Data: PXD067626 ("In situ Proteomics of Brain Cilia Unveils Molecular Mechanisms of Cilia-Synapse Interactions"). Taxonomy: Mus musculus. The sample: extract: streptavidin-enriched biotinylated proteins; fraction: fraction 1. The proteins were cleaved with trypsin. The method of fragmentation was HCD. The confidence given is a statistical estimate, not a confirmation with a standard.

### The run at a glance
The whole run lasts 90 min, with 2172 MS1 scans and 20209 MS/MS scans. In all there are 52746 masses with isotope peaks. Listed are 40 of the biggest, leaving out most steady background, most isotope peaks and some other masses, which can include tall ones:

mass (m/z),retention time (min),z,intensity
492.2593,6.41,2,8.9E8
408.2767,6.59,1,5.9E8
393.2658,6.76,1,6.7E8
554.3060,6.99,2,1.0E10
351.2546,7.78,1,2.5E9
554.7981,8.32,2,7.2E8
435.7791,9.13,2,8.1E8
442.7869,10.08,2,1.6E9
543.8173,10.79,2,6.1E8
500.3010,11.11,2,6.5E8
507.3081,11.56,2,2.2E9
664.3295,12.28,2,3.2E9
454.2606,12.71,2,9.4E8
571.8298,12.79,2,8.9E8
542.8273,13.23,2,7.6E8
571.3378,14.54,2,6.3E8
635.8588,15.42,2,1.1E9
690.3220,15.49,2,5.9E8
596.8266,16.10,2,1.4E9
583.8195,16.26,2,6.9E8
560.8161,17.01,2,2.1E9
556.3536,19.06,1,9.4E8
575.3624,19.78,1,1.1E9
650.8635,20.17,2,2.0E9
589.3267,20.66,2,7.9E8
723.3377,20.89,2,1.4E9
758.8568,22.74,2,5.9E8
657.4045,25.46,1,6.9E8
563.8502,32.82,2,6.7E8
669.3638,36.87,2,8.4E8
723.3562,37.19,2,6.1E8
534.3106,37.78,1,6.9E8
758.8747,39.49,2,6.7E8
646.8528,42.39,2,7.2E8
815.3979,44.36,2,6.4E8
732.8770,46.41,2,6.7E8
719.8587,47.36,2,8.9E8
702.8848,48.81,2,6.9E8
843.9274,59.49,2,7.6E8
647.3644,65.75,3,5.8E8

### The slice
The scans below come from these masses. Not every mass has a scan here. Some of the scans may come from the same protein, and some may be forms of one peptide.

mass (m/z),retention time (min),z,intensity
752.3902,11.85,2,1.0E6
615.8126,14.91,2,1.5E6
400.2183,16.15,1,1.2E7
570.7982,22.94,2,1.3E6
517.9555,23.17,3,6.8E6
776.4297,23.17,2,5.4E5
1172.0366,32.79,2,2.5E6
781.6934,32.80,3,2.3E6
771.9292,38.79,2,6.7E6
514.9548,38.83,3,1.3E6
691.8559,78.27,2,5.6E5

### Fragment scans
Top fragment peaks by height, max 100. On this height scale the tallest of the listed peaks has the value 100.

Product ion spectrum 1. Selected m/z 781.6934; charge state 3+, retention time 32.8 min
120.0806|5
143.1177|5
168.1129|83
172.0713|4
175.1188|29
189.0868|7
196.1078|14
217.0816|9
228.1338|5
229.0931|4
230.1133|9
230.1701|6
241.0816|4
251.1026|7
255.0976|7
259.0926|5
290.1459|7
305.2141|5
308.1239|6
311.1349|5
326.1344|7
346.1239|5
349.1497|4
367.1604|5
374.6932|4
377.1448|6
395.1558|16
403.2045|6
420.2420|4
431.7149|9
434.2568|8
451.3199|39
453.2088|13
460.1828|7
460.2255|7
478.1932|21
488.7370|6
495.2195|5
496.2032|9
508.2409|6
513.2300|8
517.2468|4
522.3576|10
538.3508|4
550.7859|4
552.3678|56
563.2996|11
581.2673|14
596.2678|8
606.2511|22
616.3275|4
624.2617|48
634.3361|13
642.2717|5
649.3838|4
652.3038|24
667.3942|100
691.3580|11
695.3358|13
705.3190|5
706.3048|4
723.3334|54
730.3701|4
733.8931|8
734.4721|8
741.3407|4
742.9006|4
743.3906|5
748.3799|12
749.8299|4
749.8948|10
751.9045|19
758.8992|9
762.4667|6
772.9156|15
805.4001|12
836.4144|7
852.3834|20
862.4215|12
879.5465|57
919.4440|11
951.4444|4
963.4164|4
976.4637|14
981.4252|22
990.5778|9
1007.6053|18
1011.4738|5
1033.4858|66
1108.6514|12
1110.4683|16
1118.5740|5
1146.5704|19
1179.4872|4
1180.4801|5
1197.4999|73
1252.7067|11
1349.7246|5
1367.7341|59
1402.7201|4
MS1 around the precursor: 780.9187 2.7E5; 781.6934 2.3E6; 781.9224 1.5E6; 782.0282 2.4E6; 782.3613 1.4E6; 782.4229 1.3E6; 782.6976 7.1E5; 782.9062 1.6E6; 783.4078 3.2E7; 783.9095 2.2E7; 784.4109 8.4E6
Top candidate: [TMTpro]-EEAGGGGGGGISEEEAAQYDR
Assignment confidence: 0.99
Protein: SUMO-activating enzyme subunit 1 (Sae1, Q9R1T2)
Fragment assignments: y10 at 1197.4999, b10 at 1033.4858, y1 at 175.1188, y5 at 652.3038, y8 at 981.4252, internal AQYD at 478.1932, y7 at 852.3834, b11 at 1146.5704, y9 at 1110.4683, y4 at 581.2673, b9 at 976.4637, y3 at 453.2088, b3 at 634.3361, b6 at 805.4001, b5 at 748.3799, b7 at 862.4215, b2 at 563.2996, b8 at 919.4440, b4 at 691.3580, b1 at 434.2568, y2 at 290.1459, internal GGI at 228.1338, a11 at 1118.5740, internal SEE at 346.1239, y10-NH3 at 1180.4801, tag ion at 305.2141, internal GGGG at 229.0931, b3-H2O at 616.3275, b5-H2O at 730.3701, y8-H2O at 963.4164, y10-H2O at 1179.4872, internal GGG at 172.0713

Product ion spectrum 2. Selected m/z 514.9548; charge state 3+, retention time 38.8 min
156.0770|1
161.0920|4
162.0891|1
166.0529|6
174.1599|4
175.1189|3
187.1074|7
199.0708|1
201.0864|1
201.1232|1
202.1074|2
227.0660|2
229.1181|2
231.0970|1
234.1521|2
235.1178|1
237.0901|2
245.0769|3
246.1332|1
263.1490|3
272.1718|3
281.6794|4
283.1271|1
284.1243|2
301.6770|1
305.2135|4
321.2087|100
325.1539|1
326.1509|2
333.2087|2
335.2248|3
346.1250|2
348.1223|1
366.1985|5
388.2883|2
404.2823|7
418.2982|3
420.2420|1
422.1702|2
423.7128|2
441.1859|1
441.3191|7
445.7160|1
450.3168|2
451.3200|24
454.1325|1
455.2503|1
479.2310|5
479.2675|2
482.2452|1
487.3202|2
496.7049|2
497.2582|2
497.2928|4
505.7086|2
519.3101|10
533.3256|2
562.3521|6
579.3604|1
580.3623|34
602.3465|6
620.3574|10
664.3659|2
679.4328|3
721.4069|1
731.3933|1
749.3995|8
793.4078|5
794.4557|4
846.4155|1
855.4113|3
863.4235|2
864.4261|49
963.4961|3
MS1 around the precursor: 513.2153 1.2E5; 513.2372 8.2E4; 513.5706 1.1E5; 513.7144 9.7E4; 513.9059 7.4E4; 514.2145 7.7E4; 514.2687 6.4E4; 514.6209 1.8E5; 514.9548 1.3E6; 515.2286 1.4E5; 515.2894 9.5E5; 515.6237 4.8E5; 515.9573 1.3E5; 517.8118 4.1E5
Top candidate: [TMTpro]-VDTEDVEK[TMTpro]
Assignment confidence: 0.99
Protein: SUMO-activating enzyme subunit 1 (Sae1, Q9R1T2)
Fragment assignments: b5 at 864.4261, y2 at 580.3623, y1 at 451.3200, b3 at 620.3574, b2 at 519.3101, b4 at 749.3995, b1 at 404.2823, y2-H2O at 562.3521, b3-H2O at 602.3465, y4 at 794.4557, y2-H2O 2+ at 281.6794, tag ion at 305.2135, internal ED at 245.0769, b6 at 963.4961, y3 at 679.4328, internal DTE at 346.1250, internal VE at 229.1181, internal ED-H2O at 227.0660, internal VE-CO at 201.1232, b5-H2O at 846.4155, internal TE at 231.0970, b4-H2O at 731.3933, a4 at 721.4069

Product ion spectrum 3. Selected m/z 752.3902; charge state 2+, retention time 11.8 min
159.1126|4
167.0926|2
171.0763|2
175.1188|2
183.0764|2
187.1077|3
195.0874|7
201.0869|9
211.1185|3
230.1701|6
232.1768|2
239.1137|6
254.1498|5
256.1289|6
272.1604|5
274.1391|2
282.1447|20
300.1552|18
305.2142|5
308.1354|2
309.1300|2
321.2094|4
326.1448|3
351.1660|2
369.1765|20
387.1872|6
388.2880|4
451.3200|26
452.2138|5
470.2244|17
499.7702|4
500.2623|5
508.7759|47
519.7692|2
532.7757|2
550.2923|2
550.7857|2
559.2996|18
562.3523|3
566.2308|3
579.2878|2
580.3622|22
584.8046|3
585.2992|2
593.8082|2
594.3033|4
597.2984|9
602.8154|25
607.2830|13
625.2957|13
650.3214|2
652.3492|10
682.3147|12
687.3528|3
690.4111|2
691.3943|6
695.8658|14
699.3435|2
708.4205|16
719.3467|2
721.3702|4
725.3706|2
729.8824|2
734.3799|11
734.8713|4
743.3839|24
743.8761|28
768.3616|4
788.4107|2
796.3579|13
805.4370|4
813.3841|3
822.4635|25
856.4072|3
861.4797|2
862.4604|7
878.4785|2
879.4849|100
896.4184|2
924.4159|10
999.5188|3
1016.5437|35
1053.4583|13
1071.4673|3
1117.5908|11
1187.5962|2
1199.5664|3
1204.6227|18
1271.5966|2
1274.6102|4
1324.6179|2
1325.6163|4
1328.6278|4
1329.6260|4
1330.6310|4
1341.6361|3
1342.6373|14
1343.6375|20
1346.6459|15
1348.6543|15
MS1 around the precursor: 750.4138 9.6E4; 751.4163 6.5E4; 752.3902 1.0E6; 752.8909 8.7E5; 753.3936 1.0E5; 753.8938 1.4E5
Top candidate: [Acetyl]-ASVSTHGNQEK[TMTpro]
Assignment confidence: 0.99
Protein: OCIA domain-containing protein 2 (Ociad2, Q9D8W7)
Fragment assignments: y5 at 879.4849, y6 2+ at 508.7759, y6 at 1016.5437, precursor-NH3 2+ at 743.8761, y1 at 451.3200, y8 2+ at 602.8154, y4 at 822.4635, precursor-H2O 2+ at 743.3839, y2 at 580.3622, b3-H2O at 282.1447, b4-H2O at 369.1765, y8 at 1204.6227, y7 2+ at 559.2996, b3 at 300.1552, b5-H2O at 470.2244, y3 at 708.4205, y10 2+ at 695.8658, b6 at 625.2957, b10 at 1053.4583, b6-H2O at 607.2830, b8 at 796.3579, b7 at 682.3147, y7 at 1117.5908, b9 at 924.4159, y9 2+ at 652.3492, b2 at 201.0869, a6 at 597.2984, internal HG at 195.0874, y5-NH3 at 862.4604, b4 at 387.1872, internal TH at 239.1137, y3-NH3 at 691.3943, internal SVS-H2O at 256.1289, a3 at 272.1604, y6-NH3 2+ at 500.2623, tag ion at 305.2142, internal SV-CO at 159.1126, y8-NH3 2+ at 594.3033, y4-NH3 at 805.4370, a8 at 768.3616, y6-H2O 2+ at 499.7702, y6-NH3 at 999.5188, internal TH-CO at 211.1185, y10-NH3 2+ at 687.3528, internal STH at 326.1448, y2-H2O at 562.3523, internal SV at 187.1077, b2-H2O at 183.0764, internal SVS at 274.1391, internal HGN at 309.1300, y8-NH3 at 1187.5962, internal STH-H2O at 308.1354, y3-H2O at 690.4111, y8-H2O 2+ at 593.8082, y7-NH3 2+ at 550.7857, a9 at 896.4184, internal HG-CO at 167.0926, y5-H2O at 861.4797, y7-H2O 2+ at 550.2923

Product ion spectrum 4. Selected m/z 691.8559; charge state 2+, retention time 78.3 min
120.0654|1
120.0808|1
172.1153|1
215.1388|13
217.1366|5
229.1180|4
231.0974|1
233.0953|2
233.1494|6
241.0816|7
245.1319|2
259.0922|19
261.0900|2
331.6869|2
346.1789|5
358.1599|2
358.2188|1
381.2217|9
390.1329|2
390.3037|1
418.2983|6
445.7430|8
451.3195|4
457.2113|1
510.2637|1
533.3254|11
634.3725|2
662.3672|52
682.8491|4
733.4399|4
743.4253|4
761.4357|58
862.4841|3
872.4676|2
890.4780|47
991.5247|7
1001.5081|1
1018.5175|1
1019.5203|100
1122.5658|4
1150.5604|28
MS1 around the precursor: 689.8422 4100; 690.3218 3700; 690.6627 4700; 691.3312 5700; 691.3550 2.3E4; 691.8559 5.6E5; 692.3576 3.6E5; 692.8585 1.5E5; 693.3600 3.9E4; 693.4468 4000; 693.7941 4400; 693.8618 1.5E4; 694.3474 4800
Top candidate: [TMTpro]-IDEVEEMLT
Assignment confidence: 0.99
Protein: NADH dehydrogenase [ubiquinone] iron-sulfur protein 2, mitochondrial (Ndufs2, Q91WD5)
Fragment assignments: b6 at 1019.5203, b4 at 761.4357, b3 at 662.3672, b5 at 890.4780, b7 at 1150.5604, internal EE at 259.0922, y2-H2O at 215.1388, b2 at 533.3254, internal EE-H2O at 241.0816, a6 at 991.5247, y2 at 233.1494, b1 at 418.2983, internal ML-CO at 217.1366, y3-H2O at 346.1789, precursor-H2O 2+ at 682.8491, internal EV at 229.1180, b4-H2O at 743.4253, a7 at 1122.5658, a4 at 733.4399, a5 at 862.4841, a3 at 634.3725, internal ML at 245.1319, internal EVE at 358.1599, internal EM-CO at 233.0953, internal EM at 261.0900, internal EEM at 390.1329, b5-H2O at 872.4676, y1 at 120.0654, a1 at 390.3037, b6-H2O at 1001.5081, internal EE-CO at 231.0974

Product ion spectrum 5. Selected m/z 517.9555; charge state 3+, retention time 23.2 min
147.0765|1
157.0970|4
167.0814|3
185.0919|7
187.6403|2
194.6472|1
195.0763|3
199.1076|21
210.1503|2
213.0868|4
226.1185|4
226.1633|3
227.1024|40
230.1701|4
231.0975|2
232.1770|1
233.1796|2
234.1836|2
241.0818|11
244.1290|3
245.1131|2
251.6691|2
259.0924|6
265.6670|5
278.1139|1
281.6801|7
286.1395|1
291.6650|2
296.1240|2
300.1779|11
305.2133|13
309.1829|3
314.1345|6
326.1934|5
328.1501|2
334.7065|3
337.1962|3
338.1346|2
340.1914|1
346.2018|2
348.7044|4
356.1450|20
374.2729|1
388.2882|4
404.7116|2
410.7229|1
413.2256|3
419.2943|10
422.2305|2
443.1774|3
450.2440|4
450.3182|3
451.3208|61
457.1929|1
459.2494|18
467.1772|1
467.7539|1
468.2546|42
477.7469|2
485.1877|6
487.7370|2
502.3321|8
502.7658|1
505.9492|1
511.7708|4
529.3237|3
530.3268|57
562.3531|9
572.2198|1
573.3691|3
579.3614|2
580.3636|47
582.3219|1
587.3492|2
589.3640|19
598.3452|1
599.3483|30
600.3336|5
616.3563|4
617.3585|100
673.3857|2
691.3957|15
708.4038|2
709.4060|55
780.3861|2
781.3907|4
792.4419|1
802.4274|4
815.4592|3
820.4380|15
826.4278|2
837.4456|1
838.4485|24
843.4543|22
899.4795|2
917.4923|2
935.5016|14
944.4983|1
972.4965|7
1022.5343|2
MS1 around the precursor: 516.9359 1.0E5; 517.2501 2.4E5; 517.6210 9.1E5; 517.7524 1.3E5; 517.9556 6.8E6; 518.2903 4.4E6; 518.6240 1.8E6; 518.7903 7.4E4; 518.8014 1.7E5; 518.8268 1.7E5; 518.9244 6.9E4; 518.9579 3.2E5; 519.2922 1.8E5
Top candidate: [TMTpro]-PQSPEEEK[TMTpro]
Assignment confidence: 0.99
Protein: Zinc transporter SLC39A7 (Slc39a7, Q31125)
Fragment assignments: b3 at 617.3585, y1 at 451.3208, b2 at 530.3268, y3 at 709.4060, y2 at 580.3636, y5 2+ at 468.2546, internal PE at 227.1024, b3-H2O at 599.3483, y4 at 838.4485, b5 at 843.4543, internal PE-CO at 199.1076, internal PEE at 356.1450, a3 at 589.3640, y5-H2O 2+ at 459.2494, y4-H2O at 820.4380, y3-H2O at 691.3957, y5 at 935.5016, tag ion at 305.2133, internal EE-H2O at 241.0818, y2-H2O at 562.3531, a2 at 502.3321, y2-H2O 2+ at 281.6801, b6 at 972.4965, internal SP at 185.0919, internal EE at 259.0924, internal SPE at 314.1345, internal PEEE at 485.1877, b3-NH3 at 600.3336, y6 2+ at 511.7708, internal SP-CO at 157.0970, a5 at 815.4592, y1 2+ at 226.1633, internal SP-H2O at 167.0814, internal SPEE at 443.1774, internal PEE-H2O at 338.1346, internal SPE-H2O at 296.1240, y6 at 1022.5343, y3-H2O 2+ at 346.2018, b5-NH3 at 826.4278, internal EE-CO at 231.0975, y5-H2O at 917.4923, y6-H2O 2+ at 502.7658, a1 at 374.2729, y4-H2O 2+ at 410.7229, a6 at 944.4983

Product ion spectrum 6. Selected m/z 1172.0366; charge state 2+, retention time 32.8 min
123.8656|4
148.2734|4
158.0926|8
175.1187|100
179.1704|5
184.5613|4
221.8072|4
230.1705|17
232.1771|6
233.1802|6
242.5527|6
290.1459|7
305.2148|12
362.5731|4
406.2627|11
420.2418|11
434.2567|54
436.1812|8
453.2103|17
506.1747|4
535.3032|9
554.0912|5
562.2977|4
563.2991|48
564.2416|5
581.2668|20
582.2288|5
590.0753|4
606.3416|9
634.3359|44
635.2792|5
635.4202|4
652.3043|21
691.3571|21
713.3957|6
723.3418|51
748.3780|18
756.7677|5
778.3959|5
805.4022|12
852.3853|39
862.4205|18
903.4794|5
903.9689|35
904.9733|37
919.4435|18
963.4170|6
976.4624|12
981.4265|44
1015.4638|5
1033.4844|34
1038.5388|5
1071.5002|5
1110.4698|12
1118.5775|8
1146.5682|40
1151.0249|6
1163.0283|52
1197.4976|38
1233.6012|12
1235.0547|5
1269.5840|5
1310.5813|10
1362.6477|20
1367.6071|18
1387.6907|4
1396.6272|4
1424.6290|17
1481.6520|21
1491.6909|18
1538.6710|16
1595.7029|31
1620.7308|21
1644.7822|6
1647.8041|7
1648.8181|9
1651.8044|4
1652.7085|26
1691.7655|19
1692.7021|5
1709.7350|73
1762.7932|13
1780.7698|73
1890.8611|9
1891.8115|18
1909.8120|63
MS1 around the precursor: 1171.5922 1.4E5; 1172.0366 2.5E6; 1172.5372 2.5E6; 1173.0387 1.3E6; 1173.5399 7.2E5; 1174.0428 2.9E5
The same neutral mass as scan 1, in a different charge state and at about the same time. Shared peaks include that scan's y2, y3, y4, y5, y7, y8, y9 and y10.
Top candidate: [TMTpro]-EEAGGGGGGGISEEEAAQYDR
Assignment confidence: 0.99
Protein: SUMO-activating enzyme subunit 1 (Sae1, Q9R1T2)
Fragment assignments: y1 at 175.1187, y19 at 1780.7698, y18 at 1709.7350, y20 at 1909.8120, b1 at 434.2567, precursor-H2O 2+ at 1163.0283, y6 at 723.3418, b2 at 563.2991, b3 at 634.3359, y8 at 981.4265, b11 at 1146.5682, y7 at 852.3853, y10 at 1197.4976, b10 at 1033.4844, y16 at 1595.7029, y17 at 1652.7085, y14 at 1481.6520, y5 at 652.3043, b15 at 1620.7308, b4 at 691.3571, b13 at 1362.6477, y4 at 581.2668, b16 at 1691.7655, b14 at 1491.6909, b5 at 748.3780, y20-H2O at 1891.8115, b7 at 862.4205, b8 at 919.4435, y12 at 1367.6071, y3 at 453.2103, y13 at 1424.6290, y15 at 1538.6710, b17 at 1762.7932, tag ion at 305.2148, b9 at 976.4624, b12 at 1233.6012, y9 at 1110.4698, b6 at 805.4022, a1 at 406.2627, y11 at 1310.5813, b18 at 1890.8611, a3 at 606.3416, a2 at 535.3032, y1-NH3 at 158.0926, a11 at 1118.5775, y3-NH3 at 436.1812, y2 at 290.1459, y8-H2O at 963.4170, y4-NH3 at 564.2416, y5-NH3 at 635.2792, y18-NH3 at 1692.7021

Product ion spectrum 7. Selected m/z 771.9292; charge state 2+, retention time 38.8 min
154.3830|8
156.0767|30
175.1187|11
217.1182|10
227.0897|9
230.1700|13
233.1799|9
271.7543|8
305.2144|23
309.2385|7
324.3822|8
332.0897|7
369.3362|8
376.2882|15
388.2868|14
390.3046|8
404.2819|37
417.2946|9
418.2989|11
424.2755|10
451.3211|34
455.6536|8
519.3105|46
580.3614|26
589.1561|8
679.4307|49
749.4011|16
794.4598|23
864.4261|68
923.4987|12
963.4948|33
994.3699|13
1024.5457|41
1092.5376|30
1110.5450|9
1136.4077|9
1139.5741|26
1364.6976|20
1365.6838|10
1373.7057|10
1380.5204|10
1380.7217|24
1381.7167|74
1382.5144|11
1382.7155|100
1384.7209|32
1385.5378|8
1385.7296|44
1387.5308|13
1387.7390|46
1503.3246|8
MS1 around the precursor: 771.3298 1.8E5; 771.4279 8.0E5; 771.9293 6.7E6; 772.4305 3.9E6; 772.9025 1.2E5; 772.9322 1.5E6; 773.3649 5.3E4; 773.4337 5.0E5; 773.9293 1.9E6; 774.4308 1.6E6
Same neutral mass as scan 2, at another charge and at about the same time. Recurring here: that scan's b2, b4, b5, b6, y1, y2, y3 and y4.
Top candidate: [TMTpro]-VDTEDVEK[TMTpro]
Assignment confidence: 0.99
Protein: SUMO-activating enzyme subunit 1 (Sae1, Q9R1T2)
Fragment assignments: b5 at 864.4261, y3 at 679.4307, b2 at 519.3105, y6 at 1024.5457, b1 at 404.2819, y1 at 451.3211, b6 at 963.4948, b7 at 1092.5376, y2 at 580.3614, y7 at 1139.5741, tag ion at 305.2144, y4 at 794.4598, b4 at 749.4011, a1 at 376.2882, y5 at 923.4987

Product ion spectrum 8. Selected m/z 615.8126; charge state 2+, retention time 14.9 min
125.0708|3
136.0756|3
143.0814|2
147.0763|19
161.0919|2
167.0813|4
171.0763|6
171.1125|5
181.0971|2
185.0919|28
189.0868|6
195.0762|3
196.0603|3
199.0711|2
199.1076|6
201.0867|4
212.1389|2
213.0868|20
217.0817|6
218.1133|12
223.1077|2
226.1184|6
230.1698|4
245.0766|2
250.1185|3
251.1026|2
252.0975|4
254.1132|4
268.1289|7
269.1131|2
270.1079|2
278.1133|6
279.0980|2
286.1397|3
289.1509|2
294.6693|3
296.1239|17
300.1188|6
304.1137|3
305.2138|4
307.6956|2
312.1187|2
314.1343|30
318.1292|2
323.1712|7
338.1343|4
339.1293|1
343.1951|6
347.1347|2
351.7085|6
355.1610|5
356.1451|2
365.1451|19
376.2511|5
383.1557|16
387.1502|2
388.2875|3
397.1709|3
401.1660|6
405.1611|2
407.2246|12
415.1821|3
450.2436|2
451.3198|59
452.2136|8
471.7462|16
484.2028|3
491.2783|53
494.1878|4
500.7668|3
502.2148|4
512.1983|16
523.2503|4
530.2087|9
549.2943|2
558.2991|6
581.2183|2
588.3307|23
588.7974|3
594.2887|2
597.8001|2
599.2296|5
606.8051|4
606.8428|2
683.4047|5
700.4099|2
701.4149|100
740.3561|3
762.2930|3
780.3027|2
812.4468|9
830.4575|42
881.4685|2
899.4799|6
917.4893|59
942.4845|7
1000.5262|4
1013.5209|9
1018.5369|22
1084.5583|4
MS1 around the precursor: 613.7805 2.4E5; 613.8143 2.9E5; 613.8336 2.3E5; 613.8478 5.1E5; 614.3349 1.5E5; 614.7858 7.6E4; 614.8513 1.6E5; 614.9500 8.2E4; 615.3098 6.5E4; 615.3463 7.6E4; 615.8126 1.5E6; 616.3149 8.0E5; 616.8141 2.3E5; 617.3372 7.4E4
Top candidate: DPTSESYK[TMTpro]
Assignment confidence: 0.99
Protein: SUMO-activating enzyme subunit 1 (Sae1, Q9R1T2)
Fragment assignments: y3 at 701.4149, y5 at 917.4893, y1 at 451.3198, y4 at 830.4575, b3 at 314.1343, a2 at 185.0919, y6 at 1018.5369, b2 at 213.0868, b3-H2O at 296.1239, b4-H2O at 383.1557, b5-H2O at 512.1983, y4-H2O at 812.4468, b5 at 530.2087, b4 at 401.1660, internal PT at 199.1076, internal TSE-H2O at 300.1188, y5-H2O at 899.4799, internal TS-H2O at 171.0763, internal TS at 189.0868, y7 2+ at 558.2991, internal SE at 217.0817, b6-H2O at 599.2296, y3-H2O at 683.4047, internal PT-CO at 171.1125, precursor-H2O 2+ at 606.8051, y6-H2O at 1000.5262, tag ion at 305.2138, a5 at 502.2148, a3 at 286.1397, immonium Y at 136.0756, internal PTSE at 415.1821, y6-H2O 2+ at 500.7668, b2-H2O at 195.0762, b7-H2O at 762.2930, internal SES at 304.1137, internal PT-H2O at 181.0971, internal SE-H2O at 199.0711, internal SY-CO at 223.1077, b7 at 780.3027, y7-H2O 2+ at 549.2943, y5-H2O 2+ at 450.2436, internal TSE at 318.1292, internal TS-CO at 161.0919, internal SY at 251.1026, internal TSES at 405.1611

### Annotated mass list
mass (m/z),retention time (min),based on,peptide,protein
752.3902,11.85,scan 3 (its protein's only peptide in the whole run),[Acetyl]-ASVSTHGNQEK[TMTpro],Ociad2 (rests on one peptide)
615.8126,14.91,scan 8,DPTSESYK[TMTpro],Sae1
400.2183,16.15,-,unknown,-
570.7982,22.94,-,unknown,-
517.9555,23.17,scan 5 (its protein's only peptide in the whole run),[TMTpro]-PQSPEEEK[TMTpro],Slc39a7 (rests on one peptide)
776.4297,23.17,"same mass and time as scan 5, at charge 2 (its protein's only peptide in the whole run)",[TMTpro]-PQSPEEEK[TMTpro],Slc39a7 (rests on one peptide)
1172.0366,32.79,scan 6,[TMTpro]-EEAGGGGGGGISEEEAAQYDR,Sae1
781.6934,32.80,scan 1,[TMTpro]-EEAGGGGGGGISEEEAAQYDR,Sae1
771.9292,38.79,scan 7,[TMTpro]-VDTEDVEK[TMTpro],Sae1
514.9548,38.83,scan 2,[TMTpro]-VDTEDVEK[TMTpro],Sae1
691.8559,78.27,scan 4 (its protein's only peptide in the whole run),[TMTpro]-IDEVEEMLT,Ndufs2 (rests on one peptide)

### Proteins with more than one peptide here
- Scans 1, 2, 6, 7 and 8: 3 peptides of SUMO-activating enzyme subunit 1 (Sae1, Q9R1T2). These scans cover residues 5-25, 114-121 and 260-267 of its 350 residues.